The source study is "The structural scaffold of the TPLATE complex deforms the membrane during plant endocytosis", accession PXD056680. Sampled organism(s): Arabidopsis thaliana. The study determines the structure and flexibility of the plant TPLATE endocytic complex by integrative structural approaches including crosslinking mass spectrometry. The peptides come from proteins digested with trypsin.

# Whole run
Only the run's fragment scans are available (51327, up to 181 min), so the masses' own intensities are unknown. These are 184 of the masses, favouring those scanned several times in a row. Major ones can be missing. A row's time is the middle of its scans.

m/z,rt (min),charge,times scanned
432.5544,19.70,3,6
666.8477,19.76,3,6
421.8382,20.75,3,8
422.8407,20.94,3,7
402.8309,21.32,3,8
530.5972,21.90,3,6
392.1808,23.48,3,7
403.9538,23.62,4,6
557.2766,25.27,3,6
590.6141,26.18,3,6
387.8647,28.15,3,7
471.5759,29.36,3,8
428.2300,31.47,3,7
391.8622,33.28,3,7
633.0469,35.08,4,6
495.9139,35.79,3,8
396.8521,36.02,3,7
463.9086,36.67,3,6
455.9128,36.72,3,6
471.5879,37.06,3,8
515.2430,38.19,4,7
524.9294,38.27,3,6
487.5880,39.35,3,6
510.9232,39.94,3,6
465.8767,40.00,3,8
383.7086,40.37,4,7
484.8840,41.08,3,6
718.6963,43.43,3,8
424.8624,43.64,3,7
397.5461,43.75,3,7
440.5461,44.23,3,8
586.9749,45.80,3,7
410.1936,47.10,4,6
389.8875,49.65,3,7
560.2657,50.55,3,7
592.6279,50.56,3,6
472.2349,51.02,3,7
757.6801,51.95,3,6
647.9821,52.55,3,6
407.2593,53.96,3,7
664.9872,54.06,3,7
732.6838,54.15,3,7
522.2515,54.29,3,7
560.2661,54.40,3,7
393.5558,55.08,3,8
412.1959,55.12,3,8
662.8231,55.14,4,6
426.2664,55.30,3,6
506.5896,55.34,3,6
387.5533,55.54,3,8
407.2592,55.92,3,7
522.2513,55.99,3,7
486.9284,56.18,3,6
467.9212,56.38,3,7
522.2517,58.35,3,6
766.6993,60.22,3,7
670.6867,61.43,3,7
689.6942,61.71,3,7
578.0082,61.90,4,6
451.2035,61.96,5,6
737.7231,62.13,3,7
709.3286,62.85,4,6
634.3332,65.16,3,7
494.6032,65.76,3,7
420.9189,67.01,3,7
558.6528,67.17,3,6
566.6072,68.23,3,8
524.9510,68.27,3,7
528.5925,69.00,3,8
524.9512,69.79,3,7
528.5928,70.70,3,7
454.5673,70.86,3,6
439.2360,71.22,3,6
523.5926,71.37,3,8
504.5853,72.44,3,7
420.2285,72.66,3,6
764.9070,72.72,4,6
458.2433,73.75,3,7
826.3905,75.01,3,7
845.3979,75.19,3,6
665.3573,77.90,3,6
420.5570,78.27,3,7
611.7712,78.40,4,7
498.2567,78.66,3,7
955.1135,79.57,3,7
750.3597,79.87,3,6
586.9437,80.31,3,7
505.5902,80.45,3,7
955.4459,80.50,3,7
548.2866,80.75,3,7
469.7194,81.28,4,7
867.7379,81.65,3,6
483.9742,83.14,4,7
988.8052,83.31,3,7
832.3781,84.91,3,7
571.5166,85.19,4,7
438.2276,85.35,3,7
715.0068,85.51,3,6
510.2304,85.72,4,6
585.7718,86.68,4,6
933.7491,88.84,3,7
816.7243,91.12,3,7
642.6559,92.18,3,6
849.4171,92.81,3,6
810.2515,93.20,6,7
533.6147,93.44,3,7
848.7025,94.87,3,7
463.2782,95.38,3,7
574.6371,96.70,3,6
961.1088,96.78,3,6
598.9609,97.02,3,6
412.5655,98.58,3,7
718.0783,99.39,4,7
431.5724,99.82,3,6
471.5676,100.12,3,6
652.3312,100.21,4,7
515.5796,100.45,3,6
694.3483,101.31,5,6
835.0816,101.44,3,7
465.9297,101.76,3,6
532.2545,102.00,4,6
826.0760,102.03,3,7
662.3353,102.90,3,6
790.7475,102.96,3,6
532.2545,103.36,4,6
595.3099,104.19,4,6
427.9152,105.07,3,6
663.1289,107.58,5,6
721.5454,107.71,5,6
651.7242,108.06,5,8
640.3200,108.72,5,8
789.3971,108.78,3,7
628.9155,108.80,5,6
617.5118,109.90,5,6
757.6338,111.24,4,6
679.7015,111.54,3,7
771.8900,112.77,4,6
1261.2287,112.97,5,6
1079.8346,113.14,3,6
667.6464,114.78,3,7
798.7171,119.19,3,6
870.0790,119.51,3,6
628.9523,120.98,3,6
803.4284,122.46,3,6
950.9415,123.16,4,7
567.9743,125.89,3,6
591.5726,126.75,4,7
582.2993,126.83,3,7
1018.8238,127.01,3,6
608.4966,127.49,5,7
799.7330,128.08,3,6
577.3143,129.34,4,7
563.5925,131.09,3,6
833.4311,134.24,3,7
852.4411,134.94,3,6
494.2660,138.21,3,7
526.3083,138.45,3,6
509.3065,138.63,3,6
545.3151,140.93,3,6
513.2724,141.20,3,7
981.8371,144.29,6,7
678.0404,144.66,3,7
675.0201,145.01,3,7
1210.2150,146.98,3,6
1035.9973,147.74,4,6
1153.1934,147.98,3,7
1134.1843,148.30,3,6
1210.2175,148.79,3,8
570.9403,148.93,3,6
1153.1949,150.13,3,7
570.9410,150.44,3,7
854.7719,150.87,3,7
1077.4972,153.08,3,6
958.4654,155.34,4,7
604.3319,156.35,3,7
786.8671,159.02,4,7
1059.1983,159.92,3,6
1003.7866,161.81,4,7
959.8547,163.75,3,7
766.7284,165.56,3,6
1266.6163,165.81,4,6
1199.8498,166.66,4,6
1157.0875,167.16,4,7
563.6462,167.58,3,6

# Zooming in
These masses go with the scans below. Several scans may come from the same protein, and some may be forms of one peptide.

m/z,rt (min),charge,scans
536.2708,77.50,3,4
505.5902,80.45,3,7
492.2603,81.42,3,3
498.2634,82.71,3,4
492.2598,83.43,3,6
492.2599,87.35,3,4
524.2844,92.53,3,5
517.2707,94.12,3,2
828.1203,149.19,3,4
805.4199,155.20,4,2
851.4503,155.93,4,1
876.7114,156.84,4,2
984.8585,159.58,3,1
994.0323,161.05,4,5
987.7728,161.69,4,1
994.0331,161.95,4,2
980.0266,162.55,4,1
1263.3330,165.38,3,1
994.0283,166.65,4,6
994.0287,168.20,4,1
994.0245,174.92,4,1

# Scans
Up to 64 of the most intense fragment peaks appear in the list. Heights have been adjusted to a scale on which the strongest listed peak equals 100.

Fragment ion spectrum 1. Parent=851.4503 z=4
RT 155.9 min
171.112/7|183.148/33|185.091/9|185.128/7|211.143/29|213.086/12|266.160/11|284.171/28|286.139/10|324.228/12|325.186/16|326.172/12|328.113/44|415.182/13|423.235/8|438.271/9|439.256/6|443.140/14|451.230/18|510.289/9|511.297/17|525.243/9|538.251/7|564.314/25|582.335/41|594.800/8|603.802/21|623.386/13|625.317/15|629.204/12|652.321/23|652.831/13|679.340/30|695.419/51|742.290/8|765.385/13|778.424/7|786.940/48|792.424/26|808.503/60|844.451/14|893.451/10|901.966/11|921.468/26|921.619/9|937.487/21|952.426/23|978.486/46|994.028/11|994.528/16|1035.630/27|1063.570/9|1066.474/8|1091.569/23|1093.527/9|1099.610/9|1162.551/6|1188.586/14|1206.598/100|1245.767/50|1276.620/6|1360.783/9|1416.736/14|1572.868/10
Plausible peptides: {"IAEHIDLEGLDPLLADDPDDPLNIIIANIHK": "99%"}
What each peak is: y2 284.171 | y4 511.297 | y5 582.335 | y6 695.419 | y7 808.503 | y9 1035.630 | y11 1245.767 | y11²⁺ 623.386 | y12 1360.783 | y14 1572.868 | y14²⁺ 786.940 | y15²⁺ 844.451 | y16²⁺ 901.966 | y17²⁺ 937.487 | y18²⁺ 994.028 | b2 185.128 | b4 451.230 | b5 564.314 | b6 679.340 | b7 792.424 | b8 921.468 | b9 978.486 | b10 1091.569 | b11 1206.598 | b11²⁺ 603.802 | b13 1416.736 | y2-H2O 266.160 | y14-NH3²⁺ 778.424 | y16-NH3²⁺ 893.451 | b11-H2O 1188.586 | b11-H2O²⁺ 594.800 | a4 423.235 | a10 1063.570 | internal GL 171.112 | internal PL-CO 183.148 | internal DP-CO 185.091 | internal PL 211.143 | internal DP 213.086 | internal GLD 286.139 | internal PLL 324.228 | internal PLN 325.186 | internal LDP 326.172 | internal DDP 328.113 | internal DLEG 415.182 | internal PLNI 438.271 | internal LDPL 439.256 | internal DDPD 443.140 | internal PLLAD 510.289 | internal PDDPL 538.251 | internal PLLADD 625.317 | y18²⁺ M+1 994.528

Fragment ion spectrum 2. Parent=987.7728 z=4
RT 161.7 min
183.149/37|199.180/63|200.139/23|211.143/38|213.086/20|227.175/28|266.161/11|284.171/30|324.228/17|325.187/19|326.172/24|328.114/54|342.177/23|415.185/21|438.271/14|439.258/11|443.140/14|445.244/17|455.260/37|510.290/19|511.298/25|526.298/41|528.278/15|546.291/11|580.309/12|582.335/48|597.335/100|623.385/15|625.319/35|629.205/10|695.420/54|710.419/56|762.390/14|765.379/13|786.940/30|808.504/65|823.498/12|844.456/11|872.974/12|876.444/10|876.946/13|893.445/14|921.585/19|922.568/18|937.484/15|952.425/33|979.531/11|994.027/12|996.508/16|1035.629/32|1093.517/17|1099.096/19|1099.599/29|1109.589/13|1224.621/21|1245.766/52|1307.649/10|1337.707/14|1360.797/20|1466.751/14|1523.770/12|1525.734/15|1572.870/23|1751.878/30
Relative to scan 1, this peptide measures about 545.29 Da heavier. Recurring here: that scan's y11, y11²⁺, y12, y14, y14²⁺, y15²⁺, y17²⁺ and y18²⁺. Shifted by that mass: scan 1's b4 to 996.508 (b8 here), b5 to 1109.589 (b9 here), b6 to 1224.621 (b10 here), b7 to 1337.707 (b11 here), b8 to 1466.751 (b12 here).
Plausible peptides: {"LIW(diox)TIAEHIDLEGLDPLLADDPDDPLNIIIANIHK": "90%"}
What each peak is: y2 284.171 | y4 511.298 | y5 582.335 | y6 695.420 | y7 808.504 | y8 921.585 | y9 1035.629 | y11 1245.766 | y11²⁺ 623.385 | y12 1360.797 | y14 1572.870 | y14²⁺ 786.940 | y15²⁺ 844.456 | y17²⁺ 937.484 | y17³⁺ 625.319 | y18²⁺ 994.027 | y20²⁺ 1099.096 | b2 227.175 | b3 445.244 | b4 546.291 | b8 996.508 | b9 1109.589 | b10 1224.621 | b11 1337.707 | b12 1466.751 | b13 1523.770 | b13²⁺ 762.390 | b15 1751.878 | b15²⁺ 876.444 | y2-H2O 266.161 | y16-NH3²⁺ 893.445 | b4-H2O 528.278 | a2 199.180 | internal PL-CO 183.149 | internal PL 211.143 | internal DP 213.086 | internal PLL 324.228 | internal PLN 325.187 | internal LDP 326.172 | internal DDP 328.114 | internal PLNI 438.271 | internal LDPL 439.258 | internal DDPD 443.140 | internal PLLAD 510.290 | b15²⁺ M+1 876.946 | y20²⁺ M+1 1099.599

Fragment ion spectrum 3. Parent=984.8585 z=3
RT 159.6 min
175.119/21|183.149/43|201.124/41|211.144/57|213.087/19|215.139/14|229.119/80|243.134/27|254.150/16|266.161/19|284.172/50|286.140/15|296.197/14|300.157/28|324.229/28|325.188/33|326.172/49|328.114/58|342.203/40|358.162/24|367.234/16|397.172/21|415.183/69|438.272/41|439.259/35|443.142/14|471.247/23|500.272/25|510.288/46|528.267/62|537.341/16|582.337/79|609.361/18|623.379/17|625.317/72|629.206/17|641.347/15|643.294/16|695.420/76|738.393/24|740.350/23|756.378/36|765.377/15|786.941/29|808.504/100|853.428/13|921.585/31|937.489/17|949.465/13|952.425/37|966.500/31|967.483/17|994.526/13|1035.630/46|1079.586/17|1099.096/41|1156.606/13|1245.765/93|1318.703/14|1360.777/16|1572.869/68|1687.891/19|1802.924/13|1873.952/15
Relative to scan 1, this peptide measures about 450.22 Da lighter. The peaks in common include that scan's y7, y9, y11, y11²⁺, y12, y14, y14²⁺ and y17²⁺. Shifted by that mass: scan 1's b6 to 229.119 (b2 here), b7 to 342.203 (b3 here), b8 to 471.247 (b4 here), b9 to 528.267 (b5 here), b10 to 641.347 (b6 here).
Plausible peptides: {"IDLEGLDPLLADDPDDPLNIIIANIHK": "99%"}
What each peak is: y2 284.172 | y5 582.337 | y6 695.420 | y7 808.504 | y8 921.585 | y9 1035.630 | y11 1245.765 | y11²⁺ 623.379 | y12 1360.777 | y14 1572.869 | y14²⁺ 786.941 | y15 1687.891 | y16 1802.924 | y17 1873.952 | y17²⁺ 937.489 | y20²⁺ 1099.096 | y21²⁺ 1156.606 | b2 229.119 | b3 342.203 | b4 471.247 | b5 528.267 | b6 641.347 | b7 756.378 | b8 853.428 | b9 966.500 | b10 1079.586 | y2-H2O 266.161 | a2 201.124 | a5 500.272 | internal PL-CO 183.149 | internal PL 211.144 | internal DP 213.087 | internal LE-CO 215.139 | internal LE 243.134 | internal GLD 286.140 | internal LEG 300.157 | internal PLL 324.229 | internal PLN 325.188 | internal LDP 326.172 | internal DDP 328.114 | internal DLE 358.162 | internal DLEG 415.183 | internal PLNI 438.272 | internal DDPD 443.142 | internal PLLAD 510.288 | internal PLLADD 625.317

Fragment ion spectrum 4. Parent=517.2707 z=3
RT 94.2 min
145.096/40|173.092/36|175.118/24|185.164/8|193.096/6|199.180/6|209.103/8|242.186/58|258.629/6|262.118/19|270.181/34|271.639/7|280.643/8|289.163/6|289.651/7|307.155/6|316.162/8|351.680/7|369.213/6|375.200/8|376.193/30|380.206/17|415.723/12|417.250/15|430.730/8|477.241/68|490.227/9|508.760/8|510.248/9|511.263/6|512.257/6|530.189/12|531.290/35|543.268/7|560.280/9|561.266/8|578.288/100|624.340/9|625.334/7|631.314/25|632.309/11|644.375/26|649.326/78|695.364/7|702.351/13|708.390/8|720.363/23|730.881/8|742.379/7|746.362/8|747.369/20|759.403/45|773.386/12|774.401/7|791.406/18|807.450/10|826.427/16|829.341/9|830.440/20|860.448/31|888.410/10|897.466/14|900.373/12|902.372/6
Plausible peptides: {"(cam)-VLFNLDAAATTSNR": "70%"}
What each peak is: y1 175.118 | y2 289.163 | y3 376.193 | y4 477.241 | y5 578.288 | y5²⁺ 289.651 | y6 649.326 | y7 720.363 | y8 791.406 | b2 270.181 | b3 417.250 | b4 531.290 | b5 644.375 | b6 759.403 | b7 830.440 | y5-H2O 560.280 | y5-NH3 561.266 | y5-H2O²⁺ 280.643 | y6-H2O 631.314 | y6-H2O²⁺ 316.162 | y7-H2O 702.351 | y7-H2O²⁺ 351.680 | y8-H2O 773.386 | y9-H2O 888.410 | b6-NH3 742.379 | a2 242.186 | p-H2O³⁺ 511.263 | internal AT-CO 145.096 | internal AT 173.092 | internal FN 262.118 | internal LFN 375.200 | internal FNLD 490.227

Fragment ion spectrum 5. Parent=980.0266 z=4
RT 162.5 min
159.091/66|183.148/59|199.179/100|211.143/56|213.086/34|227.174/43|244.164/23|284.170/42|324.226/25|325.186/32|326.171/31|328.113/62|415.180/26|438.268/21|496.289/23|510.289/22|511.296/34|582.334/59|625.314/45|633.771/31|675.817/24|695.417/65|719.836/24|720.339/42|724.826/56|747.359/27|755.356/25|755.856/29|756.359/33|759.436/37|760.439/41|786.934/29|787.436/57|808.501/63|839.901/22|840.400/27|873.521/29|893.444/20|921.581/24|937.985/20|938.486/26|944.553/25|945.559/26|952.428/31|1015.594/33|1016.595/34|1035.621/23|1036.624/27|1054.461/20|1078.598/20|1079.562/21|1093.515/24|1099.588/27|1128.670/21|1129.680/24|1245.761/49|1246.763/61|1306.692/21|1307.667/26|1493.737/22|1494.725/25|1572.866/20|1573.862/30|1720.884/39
Plausible peptides: {"LIWTIAEHIDLEGLDPLLADDPDDPLN(deam)IIIANIHK": "40%", "LIWTIAEHIDLEGLDPLLADDPDDPLNIIIANIHK with an M+1 precursor": "30%"}
Deamidation and a 13C precursor both add about 1 Da.
What each peak is for the leading candidate: y2 284.170 | y4 511.296 | y5 582.334 | y6 695.417 | y7 808.501 | y8 921.581 | y9 1036.624 | y11 1246.763 | y14 1573.862 | y14²⁺ 787.436 | y17²⁺ 937.985 | y20²⁺ 1099.588 | y24²⁺ 1306.692 | b2 227.174 | y9-NH3²⁺ 510.289 | y16-H2O²⁺ 893.444 | b4-H2O 496.289 | a2 199.179 | internal PLL 324.226 | internal LDP 326.171 | internal DDP 328.113 | internal DLEG 415.180 | internal PLLADD 625.314 | imm. W 159.091 | y17²⁺ M+1 938.486

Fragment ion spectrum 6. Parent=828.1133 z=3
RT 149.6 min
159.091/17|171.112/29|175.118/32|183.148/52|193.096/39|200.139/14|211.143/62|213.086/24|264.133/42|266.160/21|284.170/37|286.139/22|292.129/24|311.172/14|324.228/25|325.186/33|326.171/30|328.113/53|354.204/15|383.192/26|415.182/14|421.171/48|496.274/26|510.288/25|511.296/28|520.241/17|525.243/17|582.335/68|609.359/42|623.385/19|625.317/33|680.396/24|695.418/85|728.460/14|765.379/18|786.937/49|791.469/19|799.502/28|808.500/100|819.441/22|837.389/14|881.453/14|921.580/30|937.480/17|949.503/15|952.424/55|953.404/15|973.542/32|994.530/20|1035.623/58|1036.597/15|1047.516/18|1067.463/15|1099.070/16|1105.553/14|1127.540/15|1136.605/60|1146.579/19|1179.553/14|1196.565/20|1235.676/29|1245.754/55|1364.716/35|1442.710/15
Compared with scan 3, the neutral mass is about 470.24 Da lighter. The peaks in common include scan 3's y6, y7, y8, y9, y11, y11²⁺, y14²⁺ and y17²⁺. Moved by the same mass: scan 3's b6 to 171.112 (b2 here), b7 to 286.139 (b3 here), b8 to 383.192 (b4 here), b9 to 496.274 (b5 here), b10 to 609.359 (b6 here).
Plausible peptides: {"GLDPLLADDPDDPLNIIIANIHK": "99%"}
What each peak is: y2 284.170 | y4 511.296 | y5 582.335 | y6 695.418 | y7 808.500 | y8 921.580 | y9 1035.623 | y11 1245.754 | y11²⁺ 623.385 | y14²⁺ 786.937 | y17²⁺ 937.480 | b2 171.112 | b3 286.139 | b4 383.192 | b5 496.274 | b6 609.359 | b7 680.396 | y2-H2O 266.160 | y7-NH3 791.469 | internal PLL 324.228 | internal PLN 325.186 | internal LDP 326.171 | internal DDP 328.113 | internal LADD 415.182 | internal PLLAD 510.288 | internal PLLADD 625.317

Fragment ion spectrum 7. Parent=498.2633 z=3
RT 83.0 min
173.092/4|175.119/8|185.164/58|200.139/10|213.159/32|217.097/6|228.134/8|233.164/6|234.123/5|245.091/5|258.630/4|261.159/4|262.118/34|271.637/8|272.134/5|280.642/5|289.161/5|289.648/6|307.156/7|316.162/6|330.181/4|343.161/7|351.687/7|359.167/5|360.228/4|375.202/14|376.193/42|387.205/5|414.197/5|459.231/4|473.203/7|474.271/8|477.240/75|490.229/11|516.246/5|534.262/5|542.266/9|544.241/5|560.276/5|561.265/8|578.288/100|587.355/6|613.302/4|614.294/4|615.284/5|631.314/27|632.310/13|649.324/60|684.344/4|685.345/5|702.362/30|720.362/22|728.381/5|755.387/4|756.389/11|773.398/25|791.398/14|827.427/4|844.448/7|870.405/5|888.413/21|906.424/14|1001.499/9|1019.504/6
Plausible peptides: {"VLFNLDAAATTSNR": "99%"}
What each peak is: y1 175.119 | y2 289.161 | y3 376.193 | y4 477.240 | y5 578.288 | y5²⁺ 289.648 | y6 649.324 | y7 720.362 | y8 791.398 | y9 906.424 | y10 1019.504 | b2 213.159 | b3 360.228 | b4 474.271 | b5 587.355 | b8 844.448 | y2-NH3 272.134 | y3-NH3 359.167 | y4-H2O 459.231 | y5-H2O 560.276 | y5-NH3 561.265 | y5-H2O²⁺ 280.642 | y6-H2O 631.314 | y6-H2O²⁺ 316.162 | y9-H2O 888.413 | y10-H2O 1001.499 | b7-NH3 756.389 | b8-NH3 827.427 | a2 185.164 | internal AT 173.092 | internal NL-CO 200.139 | internal NL 228.134 | internal LF-CO 233.164 | internal FN-CO 234.123 | internal LF 261.159 | internal FN 262.118 | internal NLD 343.161 | internal LFN 375.202 | internal NLDA 414.197 | internal FNLD 490.229

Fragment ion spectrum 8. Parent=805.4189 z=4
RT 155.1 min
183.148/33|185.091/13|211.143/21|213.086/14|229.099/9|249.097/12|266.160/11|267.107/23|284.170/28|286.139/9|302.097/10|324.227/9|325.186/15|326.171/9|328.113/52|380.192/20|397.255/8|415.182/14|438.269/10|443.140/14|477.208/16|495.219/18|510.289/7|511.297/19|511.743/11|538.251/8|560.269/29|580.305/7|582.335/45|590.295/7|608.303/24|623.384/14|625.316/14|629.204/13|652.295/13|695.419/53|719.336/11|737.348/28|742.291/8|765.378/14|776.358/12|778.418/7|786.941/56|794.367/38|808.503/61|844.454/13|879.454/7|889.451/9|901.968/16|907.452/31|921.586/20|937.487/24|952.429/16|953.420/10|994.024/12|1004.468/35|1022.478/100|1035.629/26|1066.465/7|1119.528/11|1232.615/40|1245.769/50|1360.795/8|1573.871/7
Against scan 1, the neutral mass is about 184.13 Da lighter. Shared peaks include scan 1's y11, y11²⁺, y12, y14²⁺, y15²⁺, y16²⁺, y17²⁺ and y18²⁺. Shifted by that mass: that scan's b4 to 267.107 (b2 here), b5 to 380.192 (b3 here), b6 to 495.219 (b4 here), b7 to 608.303 (b5 here), b8 to 737.348 (b6 here).
Plausible peptides: {"EHIDLEGLDPLLADDPDDPLNIIIANIHK": "99%"}
What each peak is: y2 284.170 | y3 397.255 | y4 511.297 | y5 582.335 | y6 695.419 | y7 808.503 | y8 921.586 | y9 1035.629 | y11 1245.769 | y11²⁺ 623.384 | y12 1360.795 | y14²⁺ 786.941 | y15²⁺ 844.454 | y16²⁺ 901.968 | y17²⁺ 937.487 | y18²⁺ 994.024 | b2 267.107 | b3 380.192 | b4 495.219 | b5 608.303 | b6 737.348 | b7 794.367 | b8 907.452 | b9 1022.478 | b9²⁺ 511.743 | b10 1119.528 | b10²⁺ 560.269 | b11 1232.615 | y2-H2O 266.160 | b2-H2O 249.097 | b4-H2O 477.208 | b5-H2O 590.295 | b6-H2O 719.336 | b7-H2O 776.358 | b9-H2O 1004.468 | a5 580.305 | a8 879.454 | internal PL-CO 183.148 | internal DP-CO 185.091 | internal PL 211.143 | internal DP 213.086 | internal GLD 286.139 | internal ADD 302.097 | internal PLL 324.227 | internal PLN 325.186 | internal LDP 326.171 | internal DDP 328.113 | internal DLEG 415.182 | internal PLNI 438.269 | internal DDPD 443.140 | internal PLLAD 510.289 | internal PDDPL 538.251 | internal PLLADD 625.316 | internal PDDPLN 652.295

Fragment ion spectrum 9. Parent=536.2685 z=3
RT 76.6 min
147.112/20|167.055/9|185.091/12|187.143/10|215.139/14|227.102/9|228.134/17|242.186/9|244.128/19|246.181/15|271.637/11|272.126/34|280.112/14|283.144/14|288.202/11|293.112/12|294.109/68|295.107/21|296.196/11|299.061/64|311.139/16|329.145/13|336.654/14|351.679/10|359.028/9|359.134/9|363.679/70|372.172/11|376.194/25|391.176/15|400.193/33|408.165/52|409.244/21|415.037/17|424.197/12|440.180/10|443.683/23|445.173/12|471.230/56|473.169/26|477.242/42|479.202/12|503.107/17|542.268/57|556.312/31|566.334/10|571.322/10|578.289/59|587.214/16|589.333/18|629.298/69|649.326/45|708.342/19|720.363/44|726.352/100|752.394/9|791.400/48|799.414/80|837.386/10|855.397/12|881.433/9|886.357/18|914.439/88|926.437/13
Plausible peptides: {"LTVQFYEPSAAQD(-h2o)R": "85%"}
What each peak is: y3 400.193 | y4 471.230 | y5 542.268 | y5²⁺ 271.637 | y6 629.298 | y7 726.352 | y7²⁺ 363.679 | y8 855.397 | b2 215.139 | b5 589.333 | b6 752.394 | b7 881.433 | y7-H2O 708.342 | y8-H2O 837.386 | b3-H2O 296.196 | b5-H2O 571.322 | a2 187.143 | internal FYE 440.180

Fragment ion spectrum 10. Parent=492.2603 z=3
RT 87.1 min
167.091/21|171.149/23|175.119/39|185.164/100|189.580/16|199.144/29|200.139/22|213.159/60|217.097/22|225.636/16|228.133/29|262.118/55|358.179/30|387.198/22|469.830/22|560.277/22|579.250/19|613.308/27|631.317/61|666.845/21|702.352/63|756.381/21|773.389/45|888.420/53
Against scan 7, the neutral mass is about 18.01 Da lighter. Recurring here: scan 7's b2 and y1. Shifted by that mass: that scan's y3 to 358.179, y5 to 560.277, y6 to 631.317, y7 to 702.352, y8 to 773.389.
Plausible peptides: {"VLFNLDAAATTS(-h2o)NR": "75%", "VLFNLDAAATT(-h2o)SNR": "5%", "VLFNLDAAAT(-h2o)TSNR": "5%"}
The peaks do not settle the modification site.
What each peak is for the leading candidate: y1 175.119 | y3 358.179 | y5 560.277 | y6 631.317 | y7 702.352 | y8 773.389 | y8²⁺ 387.198 | y9 888.420 | b2 213.159 | y6-H2O 613.308 | a2 185.164 | internal NL-CO 200.139 | internal NL 228.133 | internal FN 262.118

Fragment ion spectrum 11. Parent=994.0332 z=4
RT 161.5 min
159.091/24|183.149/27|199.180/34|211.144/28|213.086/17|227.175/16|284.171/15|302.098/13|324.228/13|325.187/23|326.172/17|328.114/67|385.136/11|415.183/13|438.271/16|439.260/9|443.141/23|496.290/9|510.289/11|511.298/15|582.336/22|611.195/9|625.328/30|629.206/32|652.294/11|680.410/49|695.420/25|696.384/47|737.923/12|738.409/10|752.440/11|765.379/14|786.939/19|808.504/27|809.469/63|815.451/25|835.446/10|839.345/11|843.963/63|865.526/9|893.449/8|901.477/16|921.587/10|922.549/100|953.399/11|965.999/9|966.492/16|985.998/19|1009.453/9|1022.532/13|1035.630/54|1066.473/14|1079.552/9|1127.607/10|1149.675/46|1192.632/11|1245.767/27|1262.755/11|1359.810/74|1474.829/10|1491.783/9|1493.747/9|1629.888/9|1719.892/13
Plausible peptides: {"LIWTIAEHIDLEGLDPLLADDPDD(cam)PLNIIIANIHK": "15%", "LIWTIAEHIDLEGLDPLLADDPD(cam)DPLNIIIANIHK": "15%"}
The peaks do not settle the modification site.
What each peak is for the leading candidate: y2 284.171 | y4 511.298 | y5 582.336 | y6 695.420 | y7 808.504 | y8 921.587 | y9 1035.630 | y11 1245.767 | y14 1629.888 | y14²⁺ 815.451 | y17²⁺ 965.999 | y18²⁺ 1022.532 | y20²⁺ 1127.607 | b2 227.175 | b10 1192.632 | b13 1491.783 | b15 1719.892 | b4-H2O 496.290 | b6-H2O 680.410 | a2 199.180 | internal ADD 302.098 | internal PLL 324.228 | internal PLN 325.187 | internal LDP 326.172 | internal DDP 328.114 | internal PDD(cam) 385.136 | internal DLEG 415.183 | internal PLNI 438.271 | internal DDPD 443.141 | internal PLLAD 510.289 | imm. W 159.091

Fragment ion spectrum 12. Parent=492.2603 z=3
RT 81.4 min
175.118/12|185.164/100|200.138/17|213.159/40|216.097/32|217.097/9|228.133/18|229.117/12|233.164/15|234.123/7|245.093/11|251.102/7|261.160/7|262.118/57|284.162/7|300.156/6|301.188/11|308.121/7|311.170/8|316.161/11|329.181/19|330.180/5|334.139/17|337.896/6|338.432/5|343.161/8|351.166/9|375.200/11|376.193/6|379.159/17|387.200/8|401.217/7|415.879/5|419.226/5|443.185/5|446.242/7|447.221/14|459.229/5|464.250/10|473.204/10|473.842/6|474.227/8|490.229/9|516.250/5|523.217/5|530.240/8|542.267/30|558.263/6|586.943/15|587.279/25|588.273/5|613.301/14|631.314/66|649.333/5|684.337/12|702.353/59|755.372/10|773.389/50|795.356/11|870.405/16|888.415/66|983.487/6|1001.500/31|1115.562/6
Against scan 7, the neutral mass is about 18.01 Da lighter. Recurring here: that scan's b2, y1 and y3. Moved by the same mass: scan 7's y4 to 459.229, y6 to 631.314, y7 to 702.353, y8 to 773.389, y9 to 888.415.
Plausible peptides: {"VLFNLDAAATT(-h2o)SNR": "70%", "VLFNLDAAAT(-h2o)TSNR": "15%"}
The peaks do not settle the modification site.
What each peak is for the leading candidate: y1 175.118 | y3 376.193 | y4 459.229 | y6 631.314 | y6²⁺ 316.161 | y7 702.353 | y8 773.389 | y8²⁺ 387.200 | y9 888.415 | y10 1001.500 | b2 213.159 | y5-H2O 542.267 | y6-H2O 613.301 | y7-H2O 684.337 | y8-H2O 755.372 | y9-H2O 870.405 | y10-H2O 983.487 | a2 185.164 | internal NL-CO 200.138 | internal NL 228.133 | internal LD 229.117 | internal LF-CO 233.164 | internal FN-CO 234.123 | internal LF 261.160 | internal FN 262.118 | internal LDA 300.156 | internal NLD 343.161 | internal LFN 375.200 | internal FNLD 490.229

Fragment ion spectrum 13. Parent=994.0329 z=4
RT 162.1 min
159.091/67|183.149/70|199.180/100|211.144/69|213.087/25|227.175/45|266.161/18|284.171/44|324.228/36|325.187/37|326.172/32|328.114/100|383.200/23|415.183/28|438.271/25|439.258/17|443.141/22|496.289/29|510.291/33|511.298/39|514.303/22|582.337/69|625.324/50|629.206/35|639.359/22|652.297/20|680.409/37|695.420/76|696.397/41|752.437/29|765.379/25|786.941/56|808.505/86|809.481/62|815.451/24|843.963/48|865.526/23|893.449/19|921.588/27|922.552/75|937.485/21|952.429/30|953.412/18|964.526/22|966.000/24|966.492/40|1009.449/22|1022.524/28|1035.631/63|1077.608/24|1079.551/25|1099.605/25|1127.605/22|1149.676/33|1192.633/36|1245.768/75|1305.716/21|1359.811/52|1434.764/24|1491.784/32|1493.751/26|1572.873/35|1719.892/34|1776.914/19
Plausible peptides: {"LIWTIAEHIDLEGLDPLLAD(cam)DPDDPLNIIIANIHK": "35%", "LIWTIAEHIDLEGLDPLLADD(cam)PDDPLNIIIANIHK": "35%"}
The peaks do not settle the modification site.
What each peak is for the leading candidate: y2 284.171 | y4 511.298 | y5 582.337 | y6 695.420 | y7 808.505 | y8 921.588 | y9 1035.631 | y11 1245.768 | y14 1572.873 | y14²⁺ 786.941 | y17²⁺ 966.000 | y20²⁺ 1127.605 | y33⁴⁺ 937.485 | b2 227.175 | b4 514.303 | b8 964.526 | b9 1077.608 | b10 1192.633 | b11 1305.716 | b12 1434.764 | b13 1491.784 | b15 1719.892 | y2-H2O 266.161 | b4-H2O 496.289 | b6-H2O 680.409 | a2 199.180 | internal PL-CO 183.149 | internal PL 211.144 | internal DP 213.087 | internal PLL 324.228 | internal PLN 325.187 | internal LDP 326.172 | internal DPD 328.114 | internal DLEG 415.183 | internal PLNI 438.271 | internal LDPL 439.258 | internal DPDD 443.141 | internal PDDPLN 652.297 | imm. W 159.091

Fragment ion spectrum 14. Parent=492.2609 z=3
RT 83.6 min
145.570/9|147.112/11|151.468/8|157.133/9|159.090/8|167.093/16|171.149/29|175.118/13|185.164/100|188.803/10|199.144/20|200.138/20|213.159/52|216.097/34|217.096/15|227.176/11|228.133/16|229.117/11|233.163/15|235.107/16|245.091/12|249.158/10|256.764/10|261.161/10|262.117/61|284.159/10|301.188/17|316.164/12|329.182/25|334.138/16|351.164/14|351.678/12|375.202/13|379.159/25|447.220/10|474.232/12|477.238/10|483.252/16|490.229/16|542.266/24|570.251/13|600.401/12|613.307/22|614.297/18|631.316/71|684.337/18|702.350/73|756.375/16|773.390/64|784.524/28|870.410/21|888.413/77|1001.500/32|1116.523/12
Relative to scan 7, this peptide measures about 18.01 Da lighter. The peaks in common include scan 7's b2, y1 and y4. Moved by the same mass: that scan's y6 to 631.316, y7 to 702.350, y8 to 773.390, y9 to 888.413, y10 to 1001.500.
Plausible peptides: {"VLFNLDAAAT(-h2o)TSNR": "80%"}
What each peak is: y1 175.118 | y4 477.238 | y6 631.316 | y6²⁺ 316.164 | y7 702.350 | y7²⁺ 351.678 | y8 773.390 | y9 888.413 | y10 1001.500 | b2 213.159 | y5-H2O 542.266 | y6-H2O 613.307 | y6-NH3 614.297 | y7-H2O 684.337 | y9-H2O 870.410 | a2 185.164 | internal NL-CO 200.138 | internal NL 228.133 | internal LD 229.117 | internal LF-CO 233.163 | internal LF 261.161 | internal FN 262.117 | internal LFN 375.202 | internal FNLD 490.229

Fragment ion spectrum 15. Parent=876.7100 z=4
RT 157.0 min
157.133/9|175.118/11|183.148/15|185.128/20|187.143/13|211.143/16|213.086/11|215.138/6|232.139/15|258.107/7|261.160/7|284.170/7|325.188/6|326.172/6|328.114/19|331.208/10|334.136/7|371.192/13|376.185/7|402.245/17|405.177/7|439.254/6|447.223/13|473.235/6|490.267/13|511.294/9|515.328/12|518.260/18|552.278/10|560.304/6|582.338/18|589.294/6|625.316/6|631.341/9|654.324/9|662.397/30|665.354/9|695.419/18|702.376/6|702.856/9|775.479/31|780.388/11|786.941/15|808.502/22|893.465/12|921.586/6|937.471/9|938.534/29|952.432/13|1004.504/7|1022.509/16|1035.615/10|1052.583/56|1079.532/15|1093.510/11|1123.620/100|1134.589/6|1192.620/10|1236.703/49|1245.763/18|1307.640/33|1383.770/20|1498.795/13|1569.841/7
Relative to scan 1, this peptide measures about 101.04 Da heavier. The peaks in common include scan 1's y4, y5, y6, y7, y9, y11, y14²⁺ and y17²⁺. Shifted by that mass: scan 1's b4 to 552.278 (b5 here), b5 to 665.354 (b6 here), b6 to 780.388 (b7 here), b7 to 893.465 (b8 here), b8 to 1022.509 (b9 here).
Plausible peptides: {"TIAEHIDLEGLDPLLADDPDDPLNIIIANIHK": "99%"}
What each peak is: y2 284.170 | y4 511.294 | y5 582.338 | y6 695.419 | y7 808.502 | y8 921.586 | y9 1035.615 | y11 1245.763 | y14²⁺ 786.941 | y17²⁺ 937.471 | y17³⁺ 625.316 | b2 215.138 | b5 552.278 | b6 665.354 | b7 780.388 | b8 893.465 | b9 1022.509 | b10 1079.532 | b11 1192.620 | b12 1307.640 | b12²⁺ 654.324 | b13²⁺ 702.856 | b9-H2O 1004.504 | a2 187.143 | internal PLN 325.188 | internal LDP 326.172 | internal DDP 328.114 | internal LDPL 439.254

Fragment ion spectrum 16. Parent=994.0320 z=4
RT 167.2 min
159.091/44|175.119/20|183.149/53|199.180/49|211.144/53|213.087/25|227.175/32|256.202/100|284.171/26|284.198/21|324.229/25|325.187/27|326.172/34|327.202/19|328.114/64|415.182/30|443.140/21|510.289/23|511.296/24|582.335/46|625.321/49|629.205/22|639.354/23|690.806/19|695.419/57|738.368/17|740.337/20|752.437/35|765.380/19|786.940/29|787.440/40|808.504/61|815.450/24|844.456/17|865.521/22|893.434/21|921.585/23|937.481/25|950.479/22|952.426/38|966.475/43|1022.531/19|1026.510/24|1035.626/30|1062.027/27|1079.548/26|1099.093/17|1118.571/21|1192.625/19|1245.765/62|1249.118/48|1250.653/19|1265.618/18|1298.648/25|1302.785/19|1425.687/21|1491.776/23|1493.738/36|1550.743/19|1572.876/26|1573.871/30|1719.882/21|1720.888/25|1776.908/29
Plausible peptides: {"LIWTIAEH(cam)IDLEGLDPLLADDPDDPLNIIIANIHK": "15%", "LIWTIAEHIDLE(cam)GLDPLLADDPDDPLNIIIANIHK": "10%", "LIWTIAEHIDLEGLD(cam)PLLADDPDDPLNIIIANIHK": "5%"}
The peaks do not settle the modification site.
What each peak is for the leading candidate: y2 284.171 | y4 511.296 | y5 582.335 | y6 695.419 | y7 808.504 | y8 921.585 | y9 1035.626 | y11 1245.765 | y14 1572.876 | y14²⁺ 786.940 | y15²⁺ 844.456 | y20²⁺ 1099.093 | b2 227.175 | b12 1491.776 | b15 1776.908 | b16²⁺ 937.481 | a2 199.180 | internal PLL 324.229 | internal PLN 325.187 | internal LDP 326.172 | internal DDP 328.114 | internal DLEG 415.182 | internal DDPD 443.140 | internal PLLAD 510.289 | internal PLLADD 625.321 | imm. W 159.091 | y14²⁺ M+1 787.440 | y14 M+1 1573.871

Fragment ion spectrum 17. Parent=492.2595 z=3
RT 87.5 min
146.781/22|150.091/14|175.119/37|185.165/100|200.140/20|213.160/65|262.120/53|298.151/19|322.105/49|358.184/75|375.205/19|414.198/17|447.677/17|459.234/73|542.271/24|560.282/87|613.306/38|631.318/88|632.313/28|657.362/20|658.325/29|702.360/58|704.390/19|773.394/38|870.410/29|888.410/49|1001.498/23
Relative to scan 7, the neutral mass is about 18.01 Da lighter. Recurring here: scan 7's b2 and y1. Shifted by that mass: that scan's y3 to 358.184, y4 to 459.234, y5 to 560.282, y6 to 631.318, y7 to 702.360.
Plausible peptides: {"VLFNLDAAATTS(-h2o)NR": "85%"}
What each peak is: y1 175.119 | y3 358.184 | y4 459.234 | y5 560.282 | y6 631.318 | y7 702.360 | y8 773.394 | y9 888.410 | y10 1001.498 | b2 213.160 | y5-H2O 542.271 | y6-H2O 613.306 | y9-H2O 870.410 | a2 185.165 | internal FN 262.120 | internal LFN 375.205 | internal NLDA 414.198

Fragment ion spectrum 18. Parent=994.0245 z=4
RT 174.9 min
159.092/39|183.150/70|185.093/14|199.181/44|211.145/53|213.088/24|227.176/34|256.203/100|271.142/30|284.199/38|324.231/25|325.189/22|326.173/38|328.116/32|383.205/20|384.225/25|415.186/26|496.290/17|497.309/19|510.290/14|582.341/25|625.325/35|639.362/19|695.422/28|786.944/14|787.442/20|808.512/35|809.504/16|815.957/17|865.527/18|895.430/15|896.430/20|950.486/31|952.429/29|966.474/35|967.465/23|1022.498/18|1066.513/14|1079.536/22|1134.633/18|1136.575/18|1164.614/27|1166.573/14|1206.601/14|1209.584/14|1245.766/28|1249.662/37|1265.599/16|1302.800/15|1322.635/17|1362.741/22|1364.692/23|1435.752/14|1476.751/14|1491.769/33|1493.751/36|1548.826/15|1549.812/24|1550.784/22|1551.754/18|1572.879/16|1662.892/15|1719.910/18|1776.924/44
Plausible peptides: {"LIWTIAEH(cam)IDLEGLDPLLADDPDDPLNIIIANIHK": "30%", "LIWTIAE(cam)HIDLEGLDPLLADDPDDPLNIIIANIHK": "5%"}
The peaks do not settle the modification site.
What each peak is for the leading candidate: y5 582.341 | y6 695.422 | y7 808.512 | y11 1245.766 | y14 1572.879 | y14²⁺ 786.944 | b2 227.176 | b9 1134.633 | b10 1249.662 | b10²⁺ 625.325 | b11 1362.741 | b12 1491.769 | b13 1548.826 | b15 1776.924 | b24²⁺ 1364.692 | b4-H2O 496.290 | a2 199.181 | internal PLL 324.231 | internal PLN 325.189 | internal LDP 326.173 | internal DDP 328.116 | internal DLEG 415.186 | internal PLLAD 510.290 | imm. W 159.092 | y14²⁺ M+1 787.442

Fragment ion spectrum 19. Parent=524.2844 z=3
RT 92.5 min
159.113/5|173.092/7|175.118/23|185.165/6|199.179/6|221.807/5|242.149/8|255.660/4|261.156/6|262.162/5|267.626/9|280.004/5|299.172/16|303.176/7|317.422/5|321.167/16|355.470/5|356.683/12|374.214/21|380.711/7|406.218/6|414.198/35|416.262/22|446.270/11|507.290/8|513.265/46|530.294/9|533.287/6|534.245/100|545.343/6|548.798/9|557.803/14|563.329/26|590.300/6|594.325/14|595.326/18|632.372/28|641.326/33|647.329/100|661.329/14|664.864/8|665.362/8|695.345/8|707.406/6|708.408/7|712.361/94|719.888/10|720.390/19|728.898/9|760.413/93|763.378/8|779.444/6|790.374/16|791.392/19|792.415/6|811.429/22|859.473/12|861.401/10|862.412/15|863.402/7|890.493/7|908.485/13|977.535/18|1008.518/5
Plausible peptides: {"(cam)-LQDVQAVLLC(cam)AQR": "70%", "LQD(cam)VQAVLLC(cam)AQR": "5%"}
The peaks do not settle the modification site.
What each peak is for the leading candidate: y1 175.118 | y2 303.176 | y3 374.214 | y4 534.245 | y4²⁺ 267.626 | y5 647.329 | y6 760.413 | y6²⁺ 380.711 | y7 859.473 | b2 299.172 | b3 414.198 | b4 513.265 | b5 641.326 | b6 712.361 | b7 811.429

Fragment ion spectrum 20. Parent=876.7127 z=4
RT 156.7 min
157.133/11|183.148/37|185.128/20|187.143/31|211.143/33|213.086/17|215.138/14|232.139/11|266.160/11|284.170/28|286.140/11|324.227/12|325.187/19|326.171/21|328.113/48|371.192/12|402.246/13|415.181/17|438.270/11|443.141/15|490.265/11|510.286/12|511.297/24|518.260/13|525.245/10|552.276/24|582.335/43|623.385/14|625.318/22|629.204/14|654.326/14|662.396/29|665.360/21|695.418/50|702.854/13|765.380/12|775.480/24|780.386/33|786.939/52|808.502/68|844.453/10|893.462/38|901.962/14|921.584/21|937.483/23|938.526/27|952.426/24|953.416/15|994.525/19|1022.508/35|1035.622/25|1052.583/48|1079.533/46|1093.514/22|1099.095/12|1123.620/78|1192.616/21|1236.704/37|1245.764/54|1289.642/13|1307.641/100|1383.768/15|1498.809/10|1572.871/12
The same precursor as scan 15 and at about the same time. The peaks in common include that scan's y5, y6, y7, y8, y9, y11, y14²⁺ and y17²⁺.
Plausible peptides: {"TIAEHIDLEGLDPLLADDPDDPLNIIIANIHK": "99%"}
What each peak is: y2 284.170 | y4 511.297 | y5 582.335 | y6 695.418 | y7 808.502 | y8 921.584 | y9 1035.622 | y11 1245.764 | y11²⁺ 623.385 | y14 1572.871 | y14²⁺ 786.939 | y15²⁺ 844.453 | y16²⁺ 901.962 | y17²⁺ 937.483 | y20²⁺ 1099.095 | b2 215.138 | b5 552.276 | b6 665.360 | b7 780.386 | b8 893.462 | b9 1022.508 | b10 1079.533 | b11 1192.616 | b12 1307.641 | b12²⁺ 654.326 | b13²⁺ 702.854 | y2-H2O 266.160 | b12-H2O 1289.642 | a2 187.143 | internal IA-CO 157.133 | internal PL-CO 183.148 | internal IA 185.128 | internal PL 211.143 | internal DP 213.086 | internal GLD 286.140 | internal PLL 324.227 | internal PLN 325.187 | internal LDP 326.171 | internal DDP 328.113 | internal DLEG 415.181 | internal PLNI 438.270 | internal DDPD 443.141 | internal PLLADD 625.318

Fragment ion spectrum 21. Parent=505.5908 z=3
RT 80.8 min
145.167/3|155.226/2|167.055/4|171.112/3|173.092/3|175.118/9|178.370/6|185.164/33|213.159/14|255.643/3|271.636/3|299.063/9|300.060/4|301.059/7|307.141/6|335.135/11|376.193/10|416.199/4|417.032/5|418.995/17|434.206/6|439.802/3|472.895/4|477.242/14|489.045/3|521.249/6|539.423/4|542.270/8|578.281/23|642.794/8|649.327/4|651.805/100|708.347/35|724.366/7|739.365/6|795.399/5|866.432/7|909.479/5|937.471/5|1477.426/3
Relative to scan 7, the neutral mass is about 21.98 Da heavier. Recurring here: that scan's b2, y1, y3, y4, y5 and y6. Moved by the same mass: scan 7's b8 to 866.432.
Plausible peptides: {"VLFNLDAAATTSNR + a sodium ion in place of a proton (+21.982 Da) (site open)": "90%"}
What each peak is: y1 175.118 | y3 376.193 | y4 477.242 | y5 578.281 | y6 649.327 | y10²⁺ 521.249 | y12²⁺ 651.805 | y13²⁺ 708.347 | b2 213.159 | b6 724.366 | b7 795.399 | b8 866.432 | b9 937.471 | y12-H2O²⁺ 642.794 | a2 185.164 | a9 909.479 | internal AT 173.092

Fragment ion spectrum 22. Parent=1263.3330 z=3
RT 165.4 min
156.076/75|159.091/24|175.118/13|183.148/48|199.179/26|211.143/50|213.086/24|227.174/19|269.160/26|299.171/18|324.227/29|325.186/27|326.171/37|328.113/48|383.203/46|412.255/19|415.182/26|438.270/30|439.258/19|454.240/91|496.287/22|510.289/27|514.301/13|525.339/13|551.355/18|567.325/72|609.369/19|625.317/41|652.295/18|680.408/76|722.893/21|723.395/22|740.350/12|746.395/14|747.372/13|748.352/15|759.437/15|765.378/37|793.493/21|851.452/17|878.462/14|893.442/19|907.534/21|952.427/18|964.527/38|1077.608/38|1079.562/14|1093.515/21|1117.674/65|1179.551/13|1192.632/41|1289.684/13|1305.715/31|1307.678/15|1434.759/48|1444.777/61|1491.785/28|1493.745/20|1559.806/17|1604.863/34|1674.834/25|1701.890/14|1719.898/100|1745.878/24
Plausible peptides: {"LIWTIAEHIDLEGLDPLLADDPDDPLNIIIANIH": "99%"}
What each peak is: y1 156.076 | y2 269.160 | y3 383.203 | y4 454.240 | y5 567.325 | y6 680.408 | y7 793.493 | y8 907.534 | y10 1117.674 | y13 1444.777 | y13²⁺ 722.893 | y14 1559.806 | y15 1674.834 | y16 1745.878 | b2 227.174 | b4 514.301 | b8 964.527 | b9 1077.608 | b10 1192.632 | b11 1305.715 | b12 1434.759 | b13 1491.785 | b13²⁺ 746.395 | b14 1604.863 | b15 1719.898 | y24-H2O²⁺ 1289.684 | b4-H2O 496.287 | b5-H2O 609.369 | b15-H2O 1701.890 | b15-H2O²⁺ 851.452 | a2 199.179 | internal PL-CO 183.148 | internal PL 211.143 | internal DP 213.086 | internal IAN 299.171 | internal PLL 324.227 | internal PLN 325.186 | internal LDP 326.171 | internal DDP 328.113 | internal IIAN 412.255 | internal DLEG 415.182 | internal PLNI 438.270 | internal LDPL 439.258 | internal PLLAD 510.289 | internal PLNII 551.355 | internal PLLADD 625.317 | internal PDDPLN 652.295 | imm. W 159.091 | y13²⁺ M+1 723.395

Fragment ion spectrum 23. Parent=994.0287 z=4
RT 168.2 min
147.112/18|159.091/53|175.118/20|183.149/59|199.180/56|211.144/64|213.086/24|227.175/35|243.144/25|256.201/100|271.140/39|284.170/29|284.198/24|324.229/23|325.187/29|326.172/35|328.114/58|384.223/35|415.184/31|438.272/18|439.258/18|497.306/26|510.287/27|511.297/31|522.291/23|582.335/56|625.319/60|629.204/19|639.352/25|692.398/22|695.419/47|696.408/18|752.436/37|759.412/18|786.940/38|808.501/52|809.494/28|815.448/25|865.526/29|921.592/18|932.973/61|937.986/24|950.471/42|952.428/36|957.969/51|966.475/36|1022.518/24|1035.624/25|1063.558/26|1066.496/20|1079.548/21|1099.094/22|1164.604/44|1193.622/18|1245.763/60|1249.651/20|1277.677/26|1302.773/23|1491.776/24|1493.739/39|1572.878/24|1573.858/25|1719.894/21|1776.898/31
Plausible peptides: {"LIWTIAEH(cam)IDLEGLDPLLADDPDDPLNIIIANIHK": "25%", "LIWTIAE(cam)HIDLEGLDPLLADDPDDPLNIIIANIHK": "5%"}
The peaks do not settle the modification site.
What each peak is for the leading candidate: y1 147.112 | y2 284.170 | y4 511.297 | y5 582.335 | y6 695.419 | y7 808.501 | y8 921.592 | y9 1035.624 | y11 1245.763 | y14 1572.878 | y14²⁺ 786.940 | y17³⁺ 625.319 | y20²⁺ 1099.094 | b2 227.175 | b10 1249.651 | b12 1491.776 | b15 1776.898 | a2 199.180 | internal PLL 324.229 | internal PLN 325.187 | internal LDP 326.172 | internal DDP 328.114 | internal DLEG 415.184 | internal PLNI 438.272 | internal PLLAD 510.287 | imm. W 159.091

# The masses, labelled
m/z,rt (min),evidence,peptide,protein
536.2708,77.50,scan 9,LTVQFYEPSAAQD(-h2o)R,TPLATE
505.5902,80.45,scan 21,"VLFNLDAAATTSNR plus a sodium ion in place of a proton (+21.982 Da), site not determined",TPLATE
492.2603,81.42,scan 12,VLFNLDAAATT(-h2o)SNR (site uncertain),TPLATE
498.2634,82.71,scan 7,VLFNLDAAATTSNR,TPLATE
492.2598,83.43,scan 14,VLFNLDAAAT(-h2o)TSNR (uncertain),"TPLATE, if the peptide is right"
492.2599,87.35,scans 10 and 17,VLFNLDAAATTS(-h2o)NR,TPLATE
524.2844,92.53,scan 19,(cam)-LQDVQAVLLC(cam)AQR (uncertain),"TPLATE, if the peptide is right"
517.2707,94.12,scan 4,(cam)-VLFNLDAAATTSNR (uncertain),"TPLATE, if the peptide is right"
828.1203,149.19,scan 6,GLDPLLADDPDDPLNIIIANIHK,TPLATE
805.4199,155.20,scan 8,EHIDLEGLDPLLADDPDDPLNIIIANIHK,TPLATE
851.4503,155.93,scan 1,IAEHIDLEGLDPLLADDPDDPLNIIIANIHK,TPLATE
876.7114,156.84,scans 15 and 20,TIAEHIDLEGLDPLLADDPDDPLNIIIANIHK,TPLATE
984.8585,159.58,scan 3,IDLEGLDPLLADDPDDPLNIIIANIHK,TPLATE
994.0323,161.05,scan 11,LIWTIAEHIDLEGLDPLLADDPDD(cam)PLNIIIANIHK (only a guess),"TPLATE, if the peptide is right"
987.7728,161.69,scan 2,LIW(diox)TIAEHIDLEGLDPLLADDPDDPLNIIIANIHK,TPLATE
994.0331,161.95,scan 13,LIWTIAEHIDLEGLDPLLAD(cam)DPDDPLNIIIANIHK (only a guess),"TPLATE, if the peptide is right"
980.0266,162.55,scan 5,LIWTIAEHIDLEGLDPLLADDPDDPLN(deam)IIIANIHK (only a guess),"TPLATE, if the peptide is right"
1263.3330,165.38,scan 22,LIWTIAEHIDLEGLDPLLADDPDDPLNIIIANIH,TPLATE
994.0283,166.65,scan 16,LIWTIAEH(cam)IDLEGLDPLLADDPDDPLNIIIANIHK (only a guess),"TPLATE, if the peptide is right"
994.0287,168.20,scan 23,LIWTIAEH(cam)IDLEGLDPLLADDPDDPLNIIIANIHK (only a guess),"TPLATE, if the peptide is right"
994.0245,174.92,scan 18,LIWTIAEH(cam)IDLEGLDPLLADDPDDPLNIIIANIHK (only a guess),"TPLATE, if the peptide is right"

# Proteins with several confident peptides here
- Scans 1, 2, 3, 6, 7, 8, 9, 10, 12, 15, 17, 20, 21 and 22: 9 peptides of Protein TPLATE (TPLATE, F4J8D3). These scans cover residues 587-635 and 716-729 of its 1176 residues. Scans 4, 5, 11, 13, 14, 16, 18, 19 and 23 may belong here too.